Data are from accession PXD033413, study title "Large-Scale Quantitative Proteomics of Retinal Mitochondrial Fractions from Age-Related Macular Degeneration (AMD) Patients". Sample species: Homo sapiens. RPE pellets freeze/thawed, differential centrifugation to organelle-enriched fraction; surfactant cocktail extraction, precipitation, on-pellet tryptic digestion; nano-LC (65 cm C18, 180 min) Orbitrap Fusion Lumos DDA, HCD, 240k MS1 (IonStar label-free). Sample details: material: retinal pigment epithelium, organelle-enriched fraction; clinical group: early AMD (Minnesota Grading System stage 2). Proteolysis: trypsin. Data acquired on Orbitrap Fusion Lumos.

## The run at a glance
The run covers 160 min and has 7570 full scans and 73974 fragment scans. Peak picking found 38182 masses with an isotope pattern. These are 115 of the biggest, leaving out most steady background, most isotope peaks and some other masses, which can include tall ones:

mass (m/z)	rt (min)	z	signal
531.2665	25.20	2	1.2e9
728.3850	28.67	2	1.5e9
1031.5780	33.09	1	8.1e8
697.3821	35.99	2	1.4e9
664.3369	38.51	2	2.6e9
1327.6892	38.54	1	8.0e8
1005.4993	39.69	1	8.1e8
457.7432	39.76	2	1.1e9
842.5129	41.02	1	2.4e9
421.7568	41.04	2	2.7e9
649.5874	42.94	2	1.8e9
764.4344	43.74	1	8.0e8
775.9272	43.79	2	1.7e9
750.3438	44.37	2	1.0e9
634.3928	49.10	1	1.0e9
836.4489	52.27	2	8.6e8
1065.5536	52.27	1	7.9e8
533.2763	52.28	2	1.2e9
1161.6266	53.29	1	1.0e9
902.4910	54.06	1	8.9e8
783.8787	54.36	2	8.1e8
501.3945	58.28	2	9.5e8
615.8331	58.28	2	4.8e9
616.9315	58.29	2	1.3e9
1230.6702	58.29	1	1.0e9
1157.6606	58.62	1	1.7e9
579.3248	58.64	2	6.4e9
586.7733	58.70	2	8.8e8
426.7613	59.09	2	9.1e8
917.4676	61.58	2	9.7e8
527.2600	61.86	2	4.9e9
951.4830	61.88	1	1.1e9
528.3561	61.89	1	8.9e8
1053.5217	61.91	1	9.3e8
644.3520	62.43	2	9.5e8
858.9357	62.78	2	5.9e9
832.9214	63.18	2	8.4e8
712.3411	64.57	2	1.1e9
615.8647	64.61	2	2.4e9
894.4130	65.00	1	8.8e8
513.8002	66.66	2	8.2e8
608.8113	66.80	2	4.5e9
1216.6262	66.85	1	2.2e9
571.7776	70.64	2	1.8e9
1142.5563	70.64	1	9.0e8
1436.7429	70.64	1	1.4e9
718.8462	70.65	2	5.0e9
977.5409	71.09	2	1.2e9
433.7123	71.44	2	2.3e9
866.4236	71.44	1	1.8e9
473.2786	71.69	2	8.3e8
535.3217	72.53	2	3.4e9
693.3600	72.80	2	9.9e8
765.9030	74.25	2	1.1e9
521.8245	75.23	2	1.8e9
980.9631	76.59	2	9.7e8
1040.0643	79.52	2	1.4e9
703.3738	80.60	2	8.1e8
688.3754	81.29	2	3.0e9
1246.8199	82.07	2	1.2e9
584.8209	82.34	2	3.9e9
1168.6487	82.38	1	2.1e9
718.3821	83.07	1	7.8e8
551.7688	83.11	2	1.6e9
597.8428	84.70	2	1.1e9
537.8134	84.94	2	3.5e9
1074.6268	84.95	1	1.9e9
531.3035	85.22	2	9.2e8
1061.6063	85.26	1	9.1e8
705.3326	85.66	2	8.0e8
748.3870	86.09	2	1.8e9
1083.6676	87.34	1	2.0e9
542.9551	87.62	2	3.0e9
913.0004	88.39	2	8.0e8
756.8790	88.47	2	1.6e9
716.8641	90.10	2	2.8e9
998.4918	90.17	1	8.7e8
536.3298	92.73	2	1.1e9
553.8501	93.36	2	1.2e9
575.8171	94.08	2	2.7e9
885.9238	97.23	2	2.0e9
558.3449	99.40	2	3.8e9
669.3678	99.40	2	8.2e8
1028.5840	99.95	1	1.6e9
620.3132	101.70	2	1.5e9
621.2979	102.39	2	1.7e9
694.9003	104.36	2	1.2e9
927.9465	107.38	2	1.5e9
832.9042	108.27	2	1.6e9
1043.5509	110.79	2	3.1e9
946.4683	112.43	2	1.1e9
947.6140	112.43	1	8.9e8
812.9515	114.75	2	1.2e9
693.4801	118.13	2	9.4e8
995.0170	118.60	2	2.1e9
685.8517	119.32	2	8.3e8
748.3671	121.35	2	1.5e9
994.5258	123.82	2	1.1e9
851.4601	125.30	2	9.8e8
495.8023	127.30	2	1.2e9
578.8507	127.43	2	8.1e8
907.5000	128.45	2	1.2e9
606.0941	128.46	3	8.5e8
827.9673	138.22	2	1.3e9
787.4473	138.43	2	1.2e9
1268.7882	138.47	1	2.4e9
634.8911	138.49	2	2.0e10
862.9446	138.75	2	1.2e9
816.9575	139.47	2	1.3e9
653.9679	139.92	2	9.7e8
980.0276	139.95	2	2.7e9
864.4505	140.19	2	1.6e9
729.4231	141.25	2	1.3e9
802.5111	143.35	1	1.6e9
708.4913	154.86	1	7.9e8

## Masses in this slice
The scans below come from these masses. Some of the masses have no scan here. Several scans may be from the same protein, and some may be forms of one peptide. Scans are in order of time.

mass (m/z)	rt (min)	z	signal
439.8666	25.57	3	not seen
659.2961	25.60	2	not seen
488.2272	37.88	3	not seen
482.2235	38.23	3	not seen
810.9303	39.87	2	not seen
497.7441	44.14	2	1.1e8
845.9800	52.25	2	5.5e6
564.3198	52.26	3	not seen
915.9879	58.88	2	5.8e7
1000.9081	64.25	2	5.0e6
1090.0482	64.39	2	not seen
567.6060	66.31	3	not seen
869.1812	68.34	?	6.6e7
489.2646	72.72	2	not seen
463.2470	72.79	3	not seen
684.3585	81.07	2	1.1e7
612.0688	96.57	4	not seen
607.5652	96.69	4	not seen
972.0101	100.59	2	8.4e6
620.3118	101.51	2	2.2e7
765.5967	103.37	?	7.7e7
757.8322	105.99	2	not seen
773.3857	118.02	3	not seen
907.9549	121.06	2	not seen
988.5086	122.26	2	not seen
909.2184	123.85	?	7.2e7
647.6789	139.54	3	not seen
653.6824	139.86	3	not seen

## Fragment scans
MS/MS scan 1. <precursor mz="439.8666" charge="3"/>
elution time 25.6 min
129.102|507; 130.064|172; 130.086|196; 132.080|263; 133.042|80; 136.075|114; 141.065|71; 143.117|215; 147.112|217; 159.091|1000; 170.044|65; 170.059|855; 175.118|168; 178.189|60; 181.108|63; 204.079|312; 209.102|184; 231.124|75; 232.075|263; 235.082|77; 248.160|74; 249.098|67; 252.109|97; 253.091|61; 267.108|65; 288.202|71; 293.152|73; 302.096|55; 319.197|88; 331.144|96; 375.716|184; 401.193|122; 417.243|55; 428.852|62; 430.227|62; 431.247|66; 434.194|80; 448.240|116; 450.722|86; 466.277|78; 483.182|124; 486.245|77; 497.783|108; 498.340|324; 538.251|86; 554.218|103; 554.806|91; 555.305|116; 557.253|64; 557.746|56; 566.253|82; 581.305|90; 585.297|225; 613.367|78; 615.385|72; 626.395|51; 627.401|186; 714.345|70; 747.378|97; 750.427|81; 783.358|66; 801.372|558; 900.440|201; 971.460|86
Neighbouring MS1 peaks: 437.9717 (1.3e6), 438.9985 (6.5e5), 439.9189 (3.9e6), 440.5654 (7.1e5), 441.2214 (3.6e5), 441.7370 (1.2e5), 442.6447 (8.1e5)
Explained peaks:
ion	m/z
W immonium	159.091
y_7	801.372
y_1-18	129.102
y_5	585.297
y_1	147.112
y_8	900.440
y_1-17	130.086
int SEHE	483.182
y_7(2+)	401.193
y_4	448.240
int C[+57.0215]AV	331.144
y_3	319.197
y_9	971.460
y_8(2+)	450.722
y_10(2+)	566.253
C(cam) immonium	133.042
p-17(3+)	434.194
y_9(2+)	486.245
y_2	248.160
y_5(2+)	293.152
y_6	714.345
y_7-18	783.358
y_10-18(2+)	557.253
y_4-18	430.227
y_10-17(2+)	557.746
Suggested sequence: WC[+57.0215]AVSEHEATK - firm
From: Serotransferrin (TF, P02787)

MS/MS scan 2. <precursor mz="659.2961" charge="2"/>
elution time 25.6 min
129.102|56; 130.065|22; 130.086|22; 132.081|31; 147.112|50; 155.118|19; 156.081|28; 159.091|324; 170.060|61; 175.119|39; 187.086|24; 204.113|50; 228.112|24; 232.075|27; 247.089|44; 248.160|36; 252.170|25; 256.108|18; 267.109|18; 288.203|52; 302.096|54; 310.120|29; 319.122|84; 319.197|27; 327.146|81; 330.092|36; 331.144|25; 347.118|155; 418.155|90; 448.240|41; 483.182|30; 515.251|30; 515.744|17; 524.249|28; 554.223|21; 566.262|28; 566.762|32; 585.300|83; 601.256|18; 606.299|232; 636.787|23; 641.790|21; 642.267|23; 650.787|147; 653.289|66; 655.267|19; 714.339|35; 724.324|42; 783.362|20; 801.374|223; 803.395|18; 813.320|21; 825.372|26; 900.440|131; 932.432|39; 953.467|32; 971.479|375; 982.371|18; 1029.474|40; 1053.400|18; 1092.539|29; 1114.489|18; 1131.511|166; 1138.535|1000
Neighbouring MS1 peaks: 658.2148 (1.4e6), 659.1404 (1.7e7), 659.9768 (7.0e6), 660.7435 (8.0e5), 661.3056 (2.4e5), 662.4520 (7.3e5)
Same neutral mass as scan 1, at another charge and at about the same time. Recurring here: scan 1's y_3, y_4, y_5, y_6, y_7, y_8, y_9 and y_10(2+).
Explained peaks:
ion	m/z
y_9	971.479
W immonium	159.091
y_7	801.374
y_10	1131.511
b_2	347.118
p-17(2+)	650.787
y_8	900.440
b_3	418.155
a_2	319.122
y_5	585.300
y_1-18	129.102
y_1	147.112
y_4	448.240
y_2	248.160
y_6	714.339
y_9-18	953.467
y_10(2+) iso1	566.762
int SEHE	483.182
y_10(2+)	566.262
y_3	319.197
int C[+57.0215]A	232.075
int C[+57.0215]AV	331.144
y_1-17	130.086
y_7-18	783.362
y_10-17	1114.489
int EH	267.109
Suggested sequence: WC[+57.0215]AVSEHEATK - firm
From: Serotransferrin (TF, P02787)

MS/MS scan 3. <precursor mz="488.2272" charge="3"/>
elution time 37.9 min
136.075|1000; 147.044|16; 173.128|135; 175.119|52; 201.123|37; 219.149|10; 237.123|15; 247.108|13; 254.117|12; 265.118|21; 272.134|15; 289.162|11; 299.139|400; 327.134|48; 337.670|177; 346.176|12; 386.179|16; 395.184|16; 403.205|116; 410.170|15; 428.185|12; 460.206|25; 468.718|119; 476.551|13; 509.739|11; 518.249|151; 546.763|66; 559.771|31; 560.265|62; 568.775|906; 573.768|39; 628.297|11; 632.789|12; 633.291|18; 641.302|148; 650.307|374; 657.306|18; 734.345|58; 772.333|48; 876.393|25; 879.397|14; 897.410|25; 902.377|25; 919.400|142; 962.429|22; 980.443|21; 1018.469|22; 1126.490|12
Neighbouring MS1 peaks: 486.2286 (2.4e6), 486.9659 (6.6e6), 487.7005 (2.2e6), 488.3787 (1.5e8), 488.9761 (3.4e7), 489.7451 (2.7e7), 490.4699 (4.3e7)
Explained peaks:
ion	m/z
Y immonium	136.075
y_9(2+)	568.775
a_2	299.139
y_10(2+)	650.307
y_5(2+)	337.670
y_8(2+)	518.249
y_10-18(2+)	641.302
y_7-17	919.400
int TV-28	173.128
y_7(2+)	468.718
y_3	403.205
y_9-17(2+)	560.265
y_1	175.119
y_6-17	772.333
b_2	327.134
int TV	201.123
y_9-18(2+)	559.771
y_7-17(2+)	460.206
y_8-17	1018.469
int YT	265.118
y_5-17	657.306
y_3-17	386.179
y_6(2+)	395.184
int YT-28	237.123
b_3-18	410.170
y_2-17	272.134
int YT-18	247.108
b_3	428.185
y_2	289.162
y_8-17(2+)	509.739
Suggested sequence: YYTVFDRDNNR - firm
From: Cathepsin D (CTSD, P07339)

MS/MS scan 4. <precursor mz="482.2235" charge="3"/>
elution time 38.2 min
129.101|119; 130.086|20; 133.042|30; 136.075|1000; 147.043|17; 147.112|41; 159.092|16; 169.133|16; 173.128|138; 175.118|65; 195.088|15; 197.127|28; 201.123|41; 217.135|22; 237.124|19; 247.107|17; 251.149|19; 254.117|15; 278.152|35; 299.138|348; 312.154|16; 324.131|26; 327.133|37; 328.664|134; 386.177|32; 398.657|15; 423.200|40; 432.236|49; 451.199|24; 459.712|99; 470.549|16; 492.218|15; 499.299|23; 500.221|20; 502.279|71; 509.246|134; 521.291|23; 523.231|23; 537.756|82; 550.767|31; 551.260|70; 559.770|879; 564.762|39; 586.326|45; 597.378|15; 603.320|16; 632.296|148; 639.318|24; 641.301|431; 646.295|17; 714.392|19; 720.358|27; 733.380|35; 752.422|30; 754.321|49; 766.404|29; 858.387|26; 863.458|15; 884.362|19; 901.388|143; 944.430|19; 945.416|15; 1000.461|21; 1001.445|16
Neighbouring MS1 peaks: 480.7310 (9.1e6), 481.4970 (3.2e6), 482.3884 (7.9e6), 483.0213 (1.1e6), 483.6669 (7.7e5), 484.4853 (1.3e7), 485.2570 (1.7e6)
Compared with scan 3, this peptide measures about 18.01 Da lighter. Recurring here: scan 3's b_2 and y_1. Shifted by that mass, divided by the ion's charge: that scan's y_5(2+) to 328.664, y_6(2+) to 386.177, y_7(2+) to 459.712, y_8(2+) to 509.246, y_9(2+) to 559.770.
Explained peaks:
ion	m/z
Y immonium	136.075
y_9(2+)	559.770
y_10(2+)	641.301
a_2	299.138
y_10-18(2+)	632.296
y_7-17	901.388
int TV-28	173.128
y_8(2+)	509.246
y_5(2+)	328.664
y_7(2+)	459.712
y_9-17(2+)	551.260
y_1	175.118
y_6-17	754.321
int TV	201.123
b_2	327.133
y_6(2+)	386.177
y_9-18(2+)	550.767
y_7-17(2+)	451.199
y_8-17	1000.461
y_4	500.221
Suggested sequence: YYTVFDRD[-18.0106]NNR - good
From: Cathepsin D (CTSD, P07339)

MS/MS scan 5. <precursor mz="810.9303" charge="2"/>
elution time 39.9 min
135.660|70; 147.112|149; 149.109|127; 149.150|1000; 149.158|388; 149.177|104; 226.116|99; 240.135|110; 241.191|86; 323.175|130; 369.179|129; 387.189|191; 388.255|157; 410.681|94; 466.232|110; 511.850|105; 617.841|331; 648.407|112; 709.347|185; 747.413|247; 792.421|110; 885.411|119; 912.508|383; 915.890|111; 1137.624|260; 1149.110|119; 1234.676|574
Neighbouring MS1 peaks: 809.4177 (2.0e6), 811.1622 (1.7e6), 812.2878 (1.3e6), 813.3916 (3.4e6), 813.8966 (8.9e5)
Explained peaks:
ion	m/z
y_12	1234.676
y_9	912.508
y_12(2+)	617.841
y_11	1137.624
b_3	387.189
b_6	709.347
y_4	388.255
y_1	147.112
b_3-18	369.179
b_2-18	240.135
b_4-18	466.232
int PQ	226.116
Suggested sequence: KEEPPQPQLAN[+0.9840]GALK - good
From: GEL complex subunit OPTI (RAB5IF, Q9BUV8)

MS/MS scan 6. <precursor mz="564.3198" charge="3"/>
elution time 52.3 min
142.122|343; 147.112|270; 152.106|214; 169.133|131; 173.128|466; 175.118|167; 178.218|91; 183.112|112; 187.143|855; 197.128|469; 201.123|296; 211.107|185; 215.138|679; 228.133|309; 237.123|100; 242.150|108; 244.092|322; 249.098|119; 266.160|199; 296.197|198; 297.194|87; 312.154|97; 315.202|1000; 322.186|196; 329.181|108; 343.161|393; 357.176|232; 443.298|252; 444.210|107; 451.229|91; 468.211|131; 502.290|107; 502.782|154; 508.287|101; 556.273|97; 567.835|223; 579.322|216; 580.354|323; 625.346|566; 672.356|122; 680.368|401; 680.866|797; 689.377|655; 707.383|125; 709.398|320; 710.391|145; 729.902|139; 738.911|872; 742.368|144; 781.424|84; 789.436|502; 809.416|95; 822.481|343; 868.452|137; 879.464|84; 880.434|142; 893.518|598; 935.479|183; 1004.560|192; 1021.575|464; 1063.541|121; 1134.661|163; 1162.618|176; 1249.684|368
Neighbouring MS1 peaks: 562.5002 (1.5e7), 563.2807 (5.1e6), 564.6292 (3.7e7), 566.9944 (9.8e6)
Explained peaks:
ion	m/z
y_3	315.202
y_13(2+)	738.911
a_2	187.143
y_12-17(2+)	680.866
b_2	215.138
y_12(2+)	689.377
y_8	893.518
y_11(2+)	625.346
y_14(2+)	789.436
b_2-18	197.128
y_9	1021.575
b_12-17(2+)	680.368
int VQD	343.161
y_11	1249.684
y_7	822.481
y_5	580.354
int QD	244.092
y_6	709.398
int VQ	228.133
y_2-17	201.123
y_1	147.112
y_4	443.298
int QDI	357.176
y_10(2+)	567.835
int HK	266.160
b_3-18	296.197
y_10	1134.661
y_9-17(2+)	502.782
y_13-18(2+)	729.902
int IQ	242.150
int TVQ	329.181
y_9-18(2+)	502.290
int TVQD	444.210
int LEHK	508.287
int ALEH	451.229
y_3-18	297.194
Suggested sequence: LTVQDIQALEHKPAK - firm
From: Peroxisome assembly protein 12 (PEX12, O00623)

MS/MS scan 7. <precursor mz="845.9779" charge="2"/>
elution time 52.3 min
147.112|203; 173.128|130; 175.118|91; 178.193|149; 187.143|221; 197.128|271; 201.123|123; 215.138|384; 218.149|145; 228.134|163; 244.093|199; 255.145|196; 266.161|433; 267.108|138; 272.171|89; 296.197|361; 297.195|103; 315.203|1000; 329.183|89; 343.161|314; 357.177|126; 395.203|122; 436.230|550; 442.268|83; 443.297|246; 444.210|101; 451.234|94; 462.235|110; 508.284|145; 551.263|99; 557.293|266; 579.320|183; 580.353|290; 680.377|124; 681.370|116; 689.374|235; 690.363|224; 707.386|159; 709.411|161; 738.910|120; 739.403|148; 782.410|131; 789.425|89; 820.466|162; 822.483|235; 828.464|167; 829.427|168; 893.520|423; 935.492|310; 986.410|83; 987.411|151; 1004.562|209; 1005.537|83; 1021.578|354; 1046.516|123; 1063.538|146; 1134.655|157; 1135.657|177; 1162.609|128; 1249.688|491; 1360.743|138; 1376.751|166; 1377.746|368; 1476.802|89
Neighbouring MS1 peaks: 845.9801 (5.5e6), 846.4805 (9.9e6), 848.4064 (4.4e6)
The same neutral mass as scan 6, at another charge and at about the same time. The peaks in common include that scan's y_5, y_7, y_8, y_9, y_10, y_11, y_12(2+) and y_13(2+).
Explained peaks:
ion	m/z
y_3	315.203
y_11	1249.688
int HK	266.161
y_8	893.520
b_2	215.138
y_12	1377.746
b_3-18	296.197
y_9	1021.578
int VQD	343.161
y_5	580.353
b_2-18	197.128
b_5	557.293
y_4	443.297
y_7	822.483
y_12(2+)	689.374
a_2	187.143
y_9-17	1004.562
y_1	147.112
int QD	244.093
y_10 iso1	1135.657
b_12	1376.751
int VQ	228.134
y_10	1134.655
y_2	218.149
int LEHK	508.284
int EH	267.108
int QDI	357.177
y_2-17	201.123
int EHK	395.203
y_13(2+)	738.910
int TVQD	444.210
int TVQ	329.183
y_13	1476.802
b_4	442.268
Suggested sequence: LTVQDIQALEHKPAK - firm
From: Peroxisome assembly protein 12 (PEX12, O00623)

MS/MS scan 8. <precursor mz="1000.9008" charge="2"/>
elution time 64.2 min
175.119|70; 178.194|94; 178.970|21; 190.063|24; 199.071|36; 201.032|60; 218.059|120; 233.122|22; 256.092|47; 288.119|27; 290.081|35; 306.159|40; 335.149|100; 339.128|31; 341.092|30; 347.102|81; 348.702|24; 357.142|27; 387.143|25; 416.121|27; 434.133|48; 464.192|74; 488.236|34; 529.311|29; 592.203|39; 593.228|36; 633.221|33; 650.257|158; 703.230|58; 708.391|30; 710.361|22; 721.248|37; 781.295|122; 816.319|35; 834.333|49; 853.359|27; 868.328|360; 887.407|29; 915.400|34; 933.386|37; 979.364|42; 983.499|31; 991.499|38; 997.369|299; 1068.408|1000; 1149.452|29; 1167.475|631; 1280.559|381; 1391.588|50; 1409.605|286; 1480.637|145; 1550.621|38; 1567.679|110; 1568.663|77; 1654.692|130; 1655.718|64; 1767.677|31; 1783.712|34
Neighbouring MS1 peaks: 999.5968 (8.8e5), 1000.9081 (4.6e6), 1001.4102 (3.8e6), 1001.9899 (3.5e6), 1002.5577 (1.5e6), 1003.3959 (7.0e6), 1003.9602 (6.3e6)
Explained peaks:
ion	m/z
y_9	1068.408
y_10	1167.475
y_11	1280.559
y_7	868.328
y_8	997.369
y_12	1409.605
y_5	650.257
y_13	1480.637
y_15	1654.692
y_6	781.295
b_2	218.059
y_14	1567.679
y_2	335.149
b_3	347.102
y_3	464.192
y_1	175.119
b_7-18	703.230
y_12-18	1391.588
b_8	834.333
b_4	434.133
y_8-18	979.364
b_6	592.203
b_7	721.248
y_4	593.228
int C[+57.0215]E	290.081
b_8-18	816.319
b_4-18	416.121
int SAE	288.119
a_2	190.063
Suggested sequence: GC[+57.0215]ESSAELVAESMGEEC[+57.0215]R - firm
From: Glycine dehydrogenase (decarboxylating), mitochondrial (GLDC, P23378)

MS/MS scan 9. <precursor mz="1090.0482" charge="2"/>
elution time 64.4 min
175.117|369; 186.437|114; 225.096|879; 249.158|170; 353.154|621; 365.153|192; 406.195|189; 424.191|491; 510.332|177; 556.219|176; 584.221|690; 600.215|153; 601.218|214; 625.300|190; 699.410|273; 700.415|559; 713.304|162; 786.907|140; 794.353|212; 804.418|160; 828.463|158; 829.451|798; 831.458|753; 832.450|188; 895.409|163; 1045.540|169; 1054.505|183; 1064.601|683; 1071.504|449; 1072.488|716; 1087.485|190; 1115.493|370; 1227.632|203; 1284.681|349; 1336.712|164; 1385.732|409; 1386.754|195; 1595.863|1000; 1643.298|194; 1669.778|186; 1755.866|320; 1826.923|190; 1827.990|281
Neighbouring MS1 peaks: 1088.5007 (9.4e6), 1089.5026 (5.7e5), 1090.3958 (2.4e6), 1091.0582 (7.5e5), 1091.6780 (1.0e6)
Explained peaks:
ion	m/z
y_14	1595.863
b_2	225.096
b_5	584.221
y_9	1064.601
b_3	353.154
b_4	424.191
y_12	1385.732
b_10	1115.493
y_11	1284.681
y_15	1755.866
b_7	794.353
y_16	1826.923
a_10	1087.485
b_15	1669.778
y_4	510.332
b_8	895.409
b_13-17(2+)	713.304
Suggested sequence: SHQAC[+57.0215]PITGYPTEVQHLIK - good
From: Peroxisome assembly protein 12 (PEX12, O00623)

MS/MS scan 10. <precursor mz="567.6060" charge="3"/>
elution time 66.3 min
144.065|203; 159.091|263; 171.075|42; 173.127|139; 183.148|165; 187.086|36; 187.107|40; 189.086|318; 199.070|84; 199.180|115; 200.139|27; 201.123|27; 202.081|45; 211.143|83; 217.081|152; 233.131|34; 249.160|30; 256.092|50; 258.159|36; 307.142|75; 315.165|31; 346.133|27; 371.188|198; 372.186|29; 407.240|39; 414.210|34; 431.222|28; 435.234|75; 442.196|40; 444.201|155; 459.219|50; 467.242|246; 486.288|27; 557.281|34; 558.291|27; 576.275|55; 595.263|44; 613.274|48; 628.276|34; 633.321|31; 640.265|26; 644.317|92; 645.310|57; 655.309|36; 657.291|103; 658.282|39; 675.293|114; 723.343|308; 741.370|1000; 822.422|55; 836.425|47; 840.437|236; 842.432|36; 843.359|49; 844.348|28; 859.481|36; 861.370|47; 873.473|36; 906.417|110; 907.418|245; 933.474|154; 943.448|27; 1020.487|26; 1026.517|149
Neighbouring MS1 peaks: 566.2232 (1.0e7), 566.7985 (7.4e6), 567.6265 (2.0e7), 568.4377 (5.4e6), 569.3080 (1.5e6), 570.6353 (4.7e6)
Explained peaks:
ion	m/z
y_6	741.370
a_2	189.086
W immonium	159.091
y_7	840.437
y_6(2+)	371.188
y_3	444.201
b_2	217.081
y_8	1026.517
int SI-28	173.127
b_7	675.293
y_5	644.317
b_2-18	199.070
y_2	307.142
int PSIH	435.234
y_7-18	822.422
b_3-18	256.092
b_8-18	843.359
b_8	861.370
int SN	202.081
int PSIHC[+57.0215]	595.263
int NLW	414.210
y_4	557.281
int SNL	315.165
b_8-17	844.348
int SI	201.123
int GSSN	346.133
Suggested sequence: DTGSSNLWVPSIHC[+57.0215]K - firm
From: Cathepsin D (CTSD, P07339)

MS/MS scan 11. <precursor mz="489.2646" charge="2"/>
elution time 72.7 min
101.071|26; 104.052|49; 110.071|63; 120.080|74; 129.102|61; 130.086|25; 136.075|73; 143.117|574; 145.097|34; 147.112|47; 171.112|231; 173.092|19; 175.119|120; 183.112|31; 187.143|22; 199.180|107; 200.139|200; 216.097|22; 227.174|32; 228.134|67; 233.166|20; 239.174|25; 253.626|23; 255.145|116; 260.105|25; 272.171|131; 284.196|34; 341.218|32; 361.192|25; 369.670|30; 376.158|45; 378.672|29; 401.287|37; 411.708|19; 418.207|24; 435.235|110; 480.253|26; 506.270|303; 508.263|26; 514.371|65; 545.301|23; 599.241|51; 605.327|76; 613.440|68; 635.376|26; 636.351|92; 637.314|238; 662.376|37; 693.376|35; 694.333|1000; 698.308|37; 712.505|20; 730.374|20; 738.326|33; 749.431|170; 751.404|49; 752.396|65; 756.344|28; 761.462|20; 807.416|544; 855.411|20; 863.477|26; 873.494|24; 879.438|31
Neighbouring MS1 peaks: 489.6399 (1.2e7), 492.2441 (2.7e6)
Explained peaks:
ion	m/z
y_6	694.333
a_2	143.117
y_7	807.416
y_4	506.270
y_5	637.314
b_2	171.112
y_2	272.171
y_1	175.119
y_2-17	255.145
y_3	435.235
int IL-28	199.180
Y immonium	136.075
M immonium	104.052
b_3	284.196
int IL	227.174
b_4	341.218
int GMA	260.105
y_3-17	418.207
Suggested sequence: GILGMAYPR - firm
From: Cathepsin D (CTSD, P07339)

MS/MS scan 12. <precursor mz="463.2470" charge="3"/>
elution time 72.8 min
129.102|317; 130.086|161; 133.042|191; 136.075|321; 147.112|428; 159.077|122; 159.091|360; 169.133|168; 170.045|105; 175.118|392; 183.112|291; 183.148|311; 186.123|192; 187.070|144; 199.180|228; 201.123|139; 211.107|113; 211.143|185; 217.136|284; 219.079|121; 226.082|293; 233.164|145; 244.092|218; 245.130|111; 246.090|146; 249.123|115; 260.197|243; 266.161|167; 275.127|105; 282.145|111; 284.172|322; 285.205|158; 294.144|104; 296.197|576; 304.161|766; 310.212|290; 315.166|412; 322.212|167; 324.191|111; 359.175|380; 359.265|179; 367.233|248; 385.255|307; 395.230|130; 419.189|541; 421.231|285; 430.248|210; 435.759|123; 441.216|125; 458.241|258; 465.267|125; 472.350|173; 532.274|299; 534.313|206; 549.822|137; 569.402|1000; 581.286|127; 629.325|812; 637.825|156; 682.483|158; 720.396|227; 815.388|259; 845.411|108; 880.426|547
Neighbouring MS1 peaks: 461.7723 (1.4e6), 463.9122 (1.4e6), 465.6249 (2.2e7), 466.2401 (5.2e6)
Explained peaks:
ion	m/z
y_10-17(2+)	629.325
a_3	296.197
y_6	880.426
y_1	147.112
W immonium	159.091
y_2	284.172
y_1-18	129.102
y_3	421.231
a_2	199.180
y_5	720.396
y_4	534.313
C(cam) immonium	133.042
y_2-18	266.161
y_1-17	130.086
y_10(2+)	637.825
int LD[-18.0106]IA	395.230
y_9(2+)	581.286
int D[-18.0106]IA	282.145
b_3	324.191
Suggested sequence: LLD[-18.0106]IAC[+57.0215]WIHHK - good
From: Cathepsin D (CTSD, P07339)

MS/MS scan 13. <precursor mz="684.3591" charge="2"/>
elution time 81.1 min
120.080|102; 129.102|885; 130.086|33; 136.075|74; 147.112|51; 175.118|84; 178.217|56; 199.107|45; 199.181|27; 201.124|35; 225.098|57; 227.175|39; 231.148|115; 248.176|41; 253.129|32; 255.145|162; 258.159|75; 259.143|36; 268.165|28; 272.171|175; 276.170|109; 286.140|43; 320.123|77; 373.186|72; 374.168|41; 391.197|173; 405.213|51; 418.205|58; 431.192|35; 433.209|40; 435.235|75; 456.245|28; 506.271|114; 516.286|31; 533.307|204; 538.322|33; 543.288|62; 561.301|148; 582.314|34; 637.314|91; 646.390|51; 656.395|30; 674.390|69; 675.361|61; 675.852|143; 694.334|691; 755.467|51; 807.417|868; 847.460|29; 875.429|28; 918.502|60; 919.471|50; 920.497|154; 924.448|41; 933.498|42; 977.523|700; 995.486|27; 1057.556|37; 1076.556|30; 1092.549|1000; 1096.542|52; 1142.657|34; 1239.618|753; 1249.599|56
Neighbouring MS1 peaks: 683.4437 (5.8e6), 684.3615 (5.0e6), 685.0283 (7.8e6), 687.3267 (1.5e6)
Compared with scan 11, the neutral mass is about 390.19 Da heavier. Shared peaks include that scan's y_1, y_2, y_3, y_4, y_5, y_6 and y_7. Shifted by that mass: scan 11's b_2 to 561.301 (b_5 here), b_3 to 674.390 (b_6 here).
Explained peaks:
ion	m/z
y_10	1092.549
y_7	807.417
y_11	1239.618
y_9	977.523
y_6	694.334
a_5	533.307
y_2	272.171
b_3	391.197
y_2-17	255.145
y_8	920.497
b_5	561.301
p-17(2+)	675.852
y_4	506.271
b_2	276.170
F immonium	120.080
y_5	637.314
y_1	175.118
int FDG	320.123
y_3	435.235
b_2-18	258.159
Y immonium	136.075
b_3-18	373.186
b_6	674.390
b_5-18	543.288
p-18(2+)	675.361
y_3-17	418.205
b_10	1096.542
a_6	646.390
int DGI	286.140
b_3-17	374.168
a_2	248.176
int FDGI	433.209
int IL	227.175
b_2-17	259.143
b_4-17	431.192
int IL-28	199.181
Suggested sequence: KFDGILGMAYPR - firm
From: Cathepsin D (CTSD, P07339)

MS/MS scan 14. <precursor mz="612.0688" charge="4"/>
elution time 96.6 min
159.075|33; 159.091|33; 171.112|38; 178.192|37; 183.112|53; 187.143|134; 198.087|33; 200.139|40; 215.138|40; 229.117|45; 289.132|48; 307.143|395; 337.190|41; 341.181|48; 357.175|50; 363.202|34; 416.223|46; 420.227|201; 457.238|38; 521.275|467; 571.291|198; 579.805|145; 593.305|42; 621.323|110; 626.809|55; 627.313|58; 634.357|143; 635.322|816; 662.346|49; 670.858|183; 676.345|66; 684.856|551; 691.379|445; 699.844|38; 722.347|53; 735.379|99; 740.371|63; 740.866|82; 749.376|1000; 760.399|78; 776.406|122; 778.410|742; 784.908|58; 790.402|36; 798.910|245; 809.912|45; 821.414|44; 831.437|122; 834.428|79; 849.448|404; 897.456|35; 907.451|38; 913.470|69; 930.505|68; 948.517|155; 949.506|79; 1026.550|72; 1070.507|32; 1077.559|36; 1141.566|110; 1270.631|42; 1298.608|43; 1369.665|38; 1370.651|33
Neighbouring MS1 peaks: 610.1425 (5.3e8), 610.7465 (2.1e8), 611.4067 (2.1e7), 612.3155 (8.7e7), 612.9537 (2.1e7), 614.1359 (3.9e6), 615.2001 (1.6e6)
Explained peaks:
ion	m/z
b_12(2+)	749.376
b_10(2+)	635.322
y_7	778.410
b_11(2+)	684.856
y_4	521.275
y_6	691.379
y_8	849.448
y_2	307.143
b_13(2+)	798.910
y_3	420.227
b_9(2+)	571.291
y_9	948.517
y_5	634.357
int LT-28	187.143
b_6	776.406
y_8-18	831.437
b_9	1141.566
b_12-17(2+)	740.866
b_14(2+)	834.428
y_7-18	760.399
b_8	1026.550
b_7	913.470
y_9-18	930.505
b_11-17(2+)	676.345
b_12-18(2+)	740.371
b_10-17(2+) iso1	627.313
b_10-17(2+)	626.809
b_2-17	183.112
int LDQ	357.175
y_2-18	289.132
y_8-18(2+)	416.223
int LD	229.117
y_6-18(2+)	337.190
b_2	200.139
int LT	215.138
int VA	171.112
b_7(2+)	457.238
b_13-17(2+)	790.402
y_10	1077.559
b_16-18(2+)	897.456
b_3	363.202
int AS	159.075
W immonium	159.091
Suggested sequence: KAYWQVHLDQVEVASGLTLC[+57.0215]K - firm
From: Cathepsin D (CTSD, P07339)

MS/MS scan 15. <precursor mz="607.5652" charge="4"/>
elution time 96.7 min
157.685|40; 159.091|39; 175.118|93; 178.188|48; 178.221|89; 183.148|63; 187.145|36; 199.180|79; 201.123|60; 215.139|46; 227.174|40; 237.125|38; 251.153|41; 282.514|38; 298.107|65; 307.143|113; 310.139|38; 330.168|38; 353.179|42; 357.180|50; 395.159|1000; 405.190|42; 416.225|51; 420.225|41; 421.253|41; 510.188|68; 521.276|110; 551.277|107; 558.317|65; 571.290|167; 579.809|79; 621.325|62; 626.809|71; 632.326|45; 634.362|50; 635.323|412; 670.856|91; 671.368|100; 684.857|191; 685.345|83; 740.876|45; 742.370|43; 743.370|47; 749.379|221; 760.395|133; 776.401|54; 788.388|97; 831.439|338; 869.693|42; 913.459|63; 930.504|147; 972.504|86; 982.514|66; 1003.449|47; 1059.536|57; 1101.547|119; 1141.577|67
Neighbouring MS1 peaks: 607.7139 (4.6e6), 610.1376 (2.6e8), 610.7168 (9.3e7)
Against scan 14, this peptide measures about 18.01 Da lighter. The peaks in common include scan 14's b_9(2+), b_10(2+), b_11(2+), b_12(2+), y_2, y_3, y_4 and y_5. Shifted by that mass: scan 14's y_7 to 760.395, y_8 to 831.439, y_9 to 930.504, y_10 to 1059.536.
Explained peaks:
ion	m/z
b_10(2+)	635.323
y_8	831.439
b_12(2+)	749.379
b_11(2+)	684.857
b_9(2+)	571.290
y_9	930.504
y_7	760.395
y_2	307.143
y_4	521.276
y_15(3+)	551.277
y_11(2+)	579.809
b_10-17(2+)	626.809
b_9	1141.577
b_7	913.459
y_10	1059.536
b_6	776.401
y_8(2+)	416.225
y_5	634.362
y_19(3+)	743.370
int LT	215.139
b_12-17(2+)	740.876
y_3	420.225
W immonium	159.091
b_5-18(2+)	330.168
int LT-28	187.145
Suggested sequence: KAYWQVHLDQVEVAS[-18.0106]GLTLC[+57.0215]K - good
From: Cathepsin D (CTSD, P07339)

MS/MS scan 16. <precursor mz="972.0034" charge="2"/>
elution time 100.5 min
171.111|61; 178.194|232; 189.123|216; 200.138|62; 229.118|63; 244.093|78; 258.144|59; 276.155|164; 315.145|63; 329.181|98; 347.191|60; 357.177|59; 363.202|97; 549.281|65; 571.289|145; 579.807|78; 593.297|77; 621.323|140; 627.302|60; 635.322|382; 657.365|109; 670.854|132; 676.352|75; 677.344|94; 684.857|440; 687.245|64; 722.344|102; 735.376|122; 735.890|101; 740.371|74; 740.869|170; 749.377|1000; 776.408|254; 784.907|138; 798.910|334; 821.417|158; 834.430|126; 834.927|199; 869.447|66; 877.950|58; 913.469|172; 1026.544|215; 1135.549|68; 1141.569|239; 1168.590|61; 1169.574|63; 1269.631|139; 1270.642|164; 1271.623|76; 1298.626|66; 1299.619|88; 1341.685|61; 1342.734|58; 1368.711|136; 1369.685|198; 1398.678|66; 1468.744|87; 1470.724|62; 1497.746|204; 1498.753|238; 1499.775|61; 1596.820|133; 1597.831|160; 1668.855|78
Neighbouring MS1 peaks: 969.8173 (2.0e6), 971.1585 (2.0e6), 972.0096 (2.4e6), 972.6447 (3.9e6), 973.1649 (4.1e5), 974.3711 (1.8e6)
Relative to scan 14, the neutral mass is about 502.25 Da lighter. Shared peaks include scan 14's b_8, b_9, b_9(2+), b_10(2+), b_11(2+), b_12(2+), b_13(2+) and b_14(2+). Shifted by that mass: that scan's y_6 to 189.123 (y_2 here), y_7 to 276.155 (y_3 here), y_8 to 347.191 (y_4 here).
Explained peaks:
ion	m/z
b_12(2+)	749.377
b_11(2+)	684.857
b_10(2+)	635.322
b_13(2+)	798.910
b_6	776.408
b_9	1141.569
b_12 iso1	1498.753
y_2	189.123
b_8	1026.544
b_12	1497.746
b_14(2+) iso1	834.927
b_7	913.469
b_12-17(2+)	740.869
y_3	276.155
b_10 iso1	1270.642
b_13 iso1	1597.831
b_9(2+)	571.289
b_10	1269.631
b_11	1368.711
b_13	1596.820
b_14(2+)	834.430
y_4-18	329.181
b_3	363.202
b_5	677.344
int DQ	244.093
b_11-17(2+)	676.352
b_12-18(2+)	740.371
b_4	549.281
int LD	229.118
int WQ	315.145
b_2	200.138
y_2-18	171.111
y_4	347.191
y_3-18	258.144
int LDQ	357.177
b_15(2+)	877.950
Suggested sequence: KAYWQVHLDQVEVASGL - firm
From: Cathepsin D (CTSD, P07339)

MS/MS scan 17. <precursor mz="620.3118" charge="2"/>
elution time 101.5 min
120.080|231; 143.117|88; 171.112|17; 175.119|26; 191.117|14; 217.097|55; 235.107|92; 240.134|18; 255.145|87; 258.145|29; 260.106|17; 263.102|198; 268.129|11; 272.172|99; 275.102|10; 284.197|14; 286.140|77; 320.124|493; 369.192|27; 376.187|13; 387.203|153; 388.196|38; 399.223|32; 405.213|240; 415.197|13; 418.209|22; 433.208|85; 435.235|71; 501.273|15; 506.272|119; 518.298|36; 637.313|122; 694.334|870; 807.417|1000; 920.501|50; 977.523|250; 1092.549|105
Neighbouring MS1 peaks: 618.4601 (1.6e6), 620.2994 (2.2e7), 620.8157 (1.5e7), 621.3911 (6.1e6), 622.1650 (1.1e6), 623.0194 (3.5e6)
Compared with scan 13, this peptide measures about 128.09 Da lighter. The peaks in common include scan 13's y_3, y_4, y_5, y_6, y_7, y_8, y_9 and y_10. Shifted by that mass: that scan's b_3 to 263.102 (b_2 here), b_5 to 433.208 (b_4 here).
Explained peaks:
ion	m/z
y_7	807.417
y_6	694.334
b_3	320.124
y_9	977.523
a_4	405.213
F immonium	120.080
b_2	263.102
y_5	637.313
y_4	506.272
y_10	1092.549
y_2	272.172
a_2	235.107
int GI-28	143.117
y_2-17	255.145
b_4	433.208
int DGI	286.140
y_3	435.235
y_8	920.501
int DGIL	399.223
y_1	175.119
y_3-17	418.209
int GI	171.112
int GMA	260.106
int GIL	284.197
b_4-18	415.197
Suggested sequence: FDGILGMAYPR - firm
From: Cathepsin D (CTSD, P07339)

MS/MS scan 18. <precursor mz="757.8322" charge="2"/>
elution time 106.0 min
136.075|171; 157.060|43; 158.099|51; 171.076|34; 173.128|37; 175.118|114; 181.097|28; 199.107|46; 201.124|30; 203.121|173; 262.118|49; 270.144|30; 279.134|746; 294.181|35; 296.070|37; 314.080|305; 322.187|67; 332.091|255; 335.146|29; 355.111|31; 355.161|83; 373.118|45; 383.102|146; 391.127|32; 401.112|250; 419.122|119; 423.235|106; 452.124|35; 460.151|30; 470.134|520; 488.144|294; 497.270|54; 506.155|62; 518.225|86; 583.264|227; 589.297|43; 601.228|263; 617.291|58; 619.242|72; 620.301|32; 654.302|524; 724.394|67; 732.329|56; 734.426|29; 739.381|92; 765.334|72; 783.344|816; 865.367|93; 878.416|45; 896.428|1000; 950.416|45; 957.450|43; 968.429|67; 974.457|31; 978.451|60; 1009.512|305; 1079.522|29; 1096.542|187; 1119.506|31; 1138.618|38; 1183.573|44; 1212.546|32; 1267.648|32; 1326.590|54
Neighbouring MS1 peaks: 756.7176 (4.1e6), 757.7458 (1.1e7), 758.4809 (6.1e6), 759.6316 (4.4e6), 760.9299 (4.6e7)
Explained peaks:
ion	m/z
y_7	896.428
y_6	783.344
y_5	654.302
b_3-18	314.080
y_8	1009.512
b_5-18	488.144
b_6-18	601.228
b_3	332.091
b_4-18	401.112
y_4	583.264
y_9	1096.542
b_4	419.122
y_1	175.118
y_3	423.235
b_6	619.242
y_6-18	765.334
y_2	322.187
b_5	506.155
b_7	732.329
y_7-18	878.416
y_10	1183.573
int SL-28	173.128
a_4	391.127
int SL	201.124
y_9-17	1079.522
Suggested sequence: C[+39.9949]STSSLLEAC[+57.0215]TFR - fair
From: Serotransferrin (TF, P02787), if the peptide is right

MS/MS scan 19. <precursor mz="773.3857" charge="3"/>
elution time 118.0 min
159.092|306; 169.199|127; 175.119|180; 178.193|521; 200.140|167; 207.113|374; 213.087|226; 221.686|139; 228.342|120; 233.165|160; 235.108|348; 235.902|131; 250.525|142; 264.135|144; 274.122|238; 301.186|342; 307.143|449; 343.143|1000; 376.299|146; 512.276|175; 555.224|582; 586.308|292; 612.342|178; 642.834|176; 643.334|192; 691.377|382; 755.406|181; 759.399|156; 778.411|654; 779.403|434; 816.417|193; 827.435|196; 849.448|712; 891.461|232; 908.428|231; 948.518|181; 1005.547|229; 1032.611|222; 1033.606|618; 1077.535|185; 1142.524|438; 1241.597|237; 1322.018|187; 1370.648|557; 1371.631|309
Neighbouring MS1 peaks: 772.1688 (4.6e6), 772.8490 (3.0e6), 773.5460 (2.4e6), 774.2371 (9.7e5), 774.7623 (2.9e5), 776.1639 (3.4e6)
Against scan 14, the neutral mass is about 127.11 Da lighter. The peaks in common include that scan's y_2, y_6, y_7, y_8 and y_9.
Explained peaks:
ion	m/z
y_8	849.448
y_7	778.411
b_11	1370.648
y_2	307.143
b_9	1142.524
y_6	691.377
a_2	207.113
b_2	235.108
W immonium	159.092
b_10	1241.597
y_9	948.518
Suggested sequence: AYWQVHLDQ[+0.9840]VEVASGLTLC[+57.0215]K - tentative; AYWQ[+0.9840]VHLDQVEVASGLTLC[+57.0215]K - speculative
From: Cathepsin D (CTSD, P07339)

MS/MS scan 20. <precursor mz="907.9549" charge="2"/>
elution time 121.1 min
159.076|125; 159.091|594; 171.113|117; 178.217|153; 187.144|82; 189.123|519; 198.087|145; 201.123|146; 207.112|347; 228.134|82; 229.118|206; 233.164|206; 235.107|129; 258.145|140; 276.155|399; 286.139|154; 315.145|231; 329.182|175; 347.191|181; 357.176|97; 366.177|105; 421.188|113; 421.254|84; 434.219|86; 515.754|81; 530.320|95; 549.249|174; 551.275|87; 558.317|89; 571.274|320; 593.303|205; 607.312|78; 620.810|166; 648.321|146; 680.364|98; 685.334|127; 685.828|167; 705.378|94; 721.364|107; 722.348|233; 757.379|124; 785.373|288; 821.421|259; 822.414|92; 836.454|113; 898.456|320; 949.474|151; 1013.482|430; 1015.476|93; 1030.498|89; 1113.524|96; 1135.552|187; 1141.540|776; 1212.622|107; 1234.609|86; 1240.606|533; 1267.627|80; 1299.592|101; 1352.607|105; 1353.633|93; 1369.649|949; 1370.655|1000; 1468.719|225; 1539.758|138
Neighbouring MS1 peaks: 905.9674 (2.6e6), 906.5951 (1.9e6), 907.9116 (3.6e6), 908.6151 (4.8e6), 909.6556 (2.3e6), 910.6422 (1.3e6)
Compared with scan 16, the neutral mass is about 128.10 Da lighter. The peaks in common include scan 16's y_2, y_3 and y_4. Shifted by that mass: scan 16's b_3 to 235.107 (b_2 here), b_4 to 421.188 (b_3 here), b_5 to 549.249 (b_4 here), b_6 to 648.321 (b_5 here), b_7 to 785.373 (b_6 here).
Explained peaks:
ion	m/z
b_11 iso1	1370.655
b_11	1369.649
b_9	1141.540
W immonium	159.091
b_10	1240.606
y_2	189.123
b_8	1013.482
y_3	276.155
a_2	207.112
b_7	898.456
b_9(2+)	571.274
b_6	785.373
int WQ	315.145
b_12	1468.719
int LD	229.118
y_4	347.191
y_4-18	329.182
b_4	549.249
b_10(2+)	620.810
int LD-28	201.123
b_5	648.321
y_3-18	258.145
b_13	1539.758
b_2	235.107
b_11(2+)	685.334
int AS	159.076
a_6	757.379
y_2-18	171.113
b_3	421.188
a_10	1212.622
int HLD	366.177
int LDQ	357.176
int WQVH	551.275
int QV	228.134
Suggested sequence: AYWQVHLDQVEVASGL - firm
From: Cathepsin D (CTSD, P07339)

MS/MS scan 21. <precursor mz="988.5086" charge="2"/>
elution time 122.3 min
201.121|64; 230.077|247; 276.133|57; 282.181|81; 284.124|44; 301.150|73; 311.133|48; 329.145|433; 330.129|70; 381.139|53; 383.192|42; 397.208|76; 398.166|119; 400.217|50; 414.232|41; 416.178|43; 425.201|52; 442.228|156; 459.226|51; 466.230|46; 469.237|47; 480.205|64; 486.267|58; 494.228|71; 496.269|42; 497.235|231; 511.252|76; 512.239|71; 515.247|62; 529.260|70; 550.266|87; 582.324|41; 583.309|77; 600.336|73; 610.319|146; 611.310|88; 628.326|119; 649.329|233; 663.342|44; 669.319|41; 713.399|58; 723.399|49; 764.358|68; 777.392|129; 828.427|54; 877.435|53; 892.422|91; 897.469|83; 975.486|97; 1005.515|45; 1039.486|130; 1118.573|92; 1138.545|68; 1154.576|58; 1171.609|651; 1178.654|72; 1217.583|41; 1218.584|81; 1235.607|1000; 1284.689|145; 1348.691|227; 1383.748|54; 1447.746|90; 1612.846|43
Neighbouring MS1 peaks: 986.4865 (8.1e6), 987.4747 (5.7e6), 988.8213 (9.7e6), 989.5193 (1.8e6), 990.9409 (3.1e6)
Explained peaks:
ion	m/z
y_10	1235.607
y_10-64	1171.609
int VNN[+0.9840]	329.145
int NN[+0.9840]	230.077
y_11	1348.691
int NN[+0.9840]VL	442.228
b_6-18	610.319
y_11-64	1284.689
y_8	1039.486
y_6	777.392
b_6	628.326
y_8-64	975.486
y_7	892.422
y_12	1447.746
b_6-17	611.310
y_4	550.266
y_10-17	1218.584
b_3-18	282.181
b_5-18	511.252
b_4-17	397.208
int SVN	301.150
a_6	600.336
b_5-17	512.239
b_5	529.260
y_9	1138.545
b_2	201.121
y_4-64	486.267
y_12-64	1383.748
b_7-18	723.399
y_5	663.342
int SVNN[+0.9840]	416.178
b_4	414.232
y_10-18	1217.583
Suggested sequence: ISVNN[+0.9840]VLPVFDNLM[+15.9949]QQK - good; ISVN[+0.9840]NVLPVFDNLM[+15.9949]QQK - speculative
From: Cathepsin D (CTSD, P07339)

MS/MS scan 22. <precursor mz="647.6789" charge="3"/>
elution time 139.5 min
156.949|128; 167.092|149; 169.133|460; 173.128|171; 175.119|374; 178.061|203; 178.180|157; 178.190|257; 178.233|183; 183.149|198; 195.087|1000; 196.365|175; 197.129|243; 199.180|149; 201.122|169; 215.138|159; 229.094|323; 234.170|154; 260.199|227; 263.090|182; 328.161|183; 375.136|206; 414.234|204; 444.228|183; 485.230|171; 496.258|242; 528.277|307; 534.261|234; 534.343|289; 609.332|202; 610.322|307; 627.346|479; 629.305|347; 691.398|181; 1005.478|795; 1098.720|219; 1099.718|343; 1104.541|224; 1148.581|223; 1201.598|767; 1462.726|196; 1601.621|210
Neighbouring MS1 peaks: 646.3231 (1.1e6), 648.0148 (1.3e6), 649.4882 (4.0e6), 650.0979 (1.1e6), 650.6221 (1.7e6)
Explained peaks:
ion	m/z
y_8	1005.478
y_10	1201.598
b_6	627.346
b_6-17	610.322
b_5	528.277
y_4	534.261
y_9	1104.541
b_4	414.234
b_6-18	609.332
int VNN	328.161
a_2	173.128
b_2	201.122
Suggested sequence: ISVNNVLPVFD[-18.0106]NLMQQK - good
From: Cathepsin D (CTSD, P07339)

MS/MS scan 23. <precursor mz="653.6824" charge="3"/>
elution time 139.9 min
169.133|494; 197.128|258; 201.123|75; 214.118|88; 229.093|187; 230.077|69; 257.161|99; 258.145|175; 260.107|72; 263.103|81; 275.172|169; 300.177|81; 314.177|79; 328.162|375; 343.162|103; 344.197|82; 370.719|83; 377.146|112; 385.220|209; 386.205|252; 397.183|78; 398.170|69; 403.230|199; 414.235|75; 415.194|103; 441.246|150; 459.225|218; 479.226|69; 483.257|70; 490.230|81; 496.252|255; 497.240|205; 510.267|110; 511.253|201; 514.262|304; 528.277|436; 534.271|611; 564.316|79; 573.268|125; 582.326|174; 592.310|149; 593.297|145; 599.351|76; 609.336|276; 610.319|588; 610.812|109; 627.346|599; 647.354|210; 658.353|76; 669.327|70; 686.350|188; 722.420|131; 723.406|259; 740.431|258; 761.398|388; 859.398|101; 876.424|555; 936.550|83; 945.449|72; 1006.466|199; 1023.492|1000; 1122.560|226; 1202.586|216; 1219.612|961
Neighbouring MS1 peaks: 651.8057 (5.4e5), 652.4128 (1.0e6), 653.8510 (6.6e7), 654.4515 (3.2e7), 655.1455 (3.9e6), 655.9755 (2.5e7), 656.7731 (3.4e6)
Against scan 22, this peptide measures about 18.01 Da heavier. Recurring here: that scan's b_2, b_4, b_5, b_6 and y_4. Moved by the same mass: that scan's y_8 to 1023.492, y_9 to 1122.560, y_10 to 1219.612.
Explained peaks:
ion	m/z
y_8	1023.492
y_10	1219.612
y_4	534.271
b_6	627.346
y_7	876.424
int PV-28	169.133
b_5	528.277
y_6	761.398
int VNN	328.162
b_6-18	609.336
b_7-17	723.406
int PV	197.128
b_7	740.431
y_3-17	386.205
y_9	1122.560
int PVFD	459.225
y_10-17	1202.586
y_5	647.354
y_3-18	385.220
b_5-17	511.253
y_8-17	1006.466
y_3	403.230
int PVFDNL	686.350
int NN	229.093
y_2-17	258.145
y_2	275.172
int NNVL	441.246
b_7-18	722.420
int PVFDN	573.268
int FDN	377.146
b_5-18	510.267
int SVNN	415.194
int DNL	343.162
y_7-17	859.398
y_2-18	257.161
int VN	214.118
b_9	936.550
int PVF	344.197
int FD	263.103
int FDNL	490.230
a_6	599.351
b_4	414.235
b_2	201.123
int MQ	260.107
int DN	230.077
Suggested sequence: ISVNNVLPVFDNLMQQK - firm
From: Cathepsin D (CTSD, P07339)

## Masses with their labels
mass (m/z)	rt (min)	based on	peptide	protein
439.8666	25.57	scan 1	WC[+57.0215]AVSEHEATK	TF
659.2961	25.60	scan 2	WC[+57.0215]AVSEHEATK	TF
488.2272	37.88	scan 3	YYTVFDRDNNR	CTSD
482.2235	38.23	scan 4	YYTVFDRD[-18.0106]NNR	CTSD
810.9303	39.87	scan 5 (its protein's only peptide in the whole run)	KEEPPQPQLAN[+0.9840]GALK	RAB5IF (rests on one peptide)
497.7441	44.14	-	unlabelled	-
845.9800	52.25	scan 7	LTVQDIQALEHKPAK	PEX12
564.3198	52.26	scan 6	LTVQDIQALEHKPAK	PEX12
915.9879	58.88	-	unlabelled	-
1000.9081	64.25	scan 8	GC[+57.0215]ESSAELVAESMGEEC[+57.0215]R	GLDC
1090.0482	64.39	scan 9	SHQAC[+57.0215]PITGYPTEVQHLIK	PEX12
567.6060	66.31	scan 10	DTGSSNLWVPSIHC[+57.0215]K	CTSD
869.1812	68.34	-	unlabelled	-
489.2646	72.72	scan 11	GILGMAYPR	CTSD
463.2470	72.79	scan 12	LLD[-18.0106]IAC[+57.0215]WIHHK	CTSD
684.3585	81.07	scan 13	KFDGILGMAYPR	CTSD
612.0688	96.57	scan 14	KAYWQVHLDQVEVASGLTLC[+57.0215]K	CTSD
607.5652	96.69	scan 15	KAYWQVHLDQVEVAS[-18.0106]GLTLC[+57.0215]K	CTSD
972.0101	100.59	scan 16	KAYWQVHLDQVEVASGL	CTSD
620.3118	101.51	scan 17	FDGILGMAYPR	CTSD
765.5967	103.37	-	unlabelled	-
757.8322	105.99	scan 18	C[+39.9949]STSSLLEAC[+57.0215]TFR (uncertain)	TF, if the peptide is right
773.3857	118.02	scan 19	AYWQVHLDQ[+0.9840]VEVASGLTLC[+57.0215]K (site uncertain)	CTSD
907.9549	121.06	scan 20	AYWQVHLDQVEVASGL	CTSD
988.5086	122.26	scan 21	ISVNN[+0.9840]VLPVFDNLM[+15.9949]QQK (site uncertain)	CTSD
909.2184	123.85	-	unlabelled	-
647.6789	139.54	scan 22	ISVNNVLPVFD[-18.0106]NLMQQK	CTSD
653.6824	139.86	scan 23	ISVNNVLPVFDNLMQQK	CTSD

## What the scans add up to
- Scans 3, 4, 10, 11, 12, 13, 14, 15, 16, 17, 19, 20, 21, 22 and 23: 11 peptides of Cathepsin D (CTSD, P07339). These scans cover residues 97-122, 194-222, 267-287 and 393-403 of its 412 residues.
- Scans 6, 7 and 9: 2 peptides of Peroxisome assembly protein 12 (PEX12, O00623). These scans cover residues 203-217 and 335-353 of its 359 residues.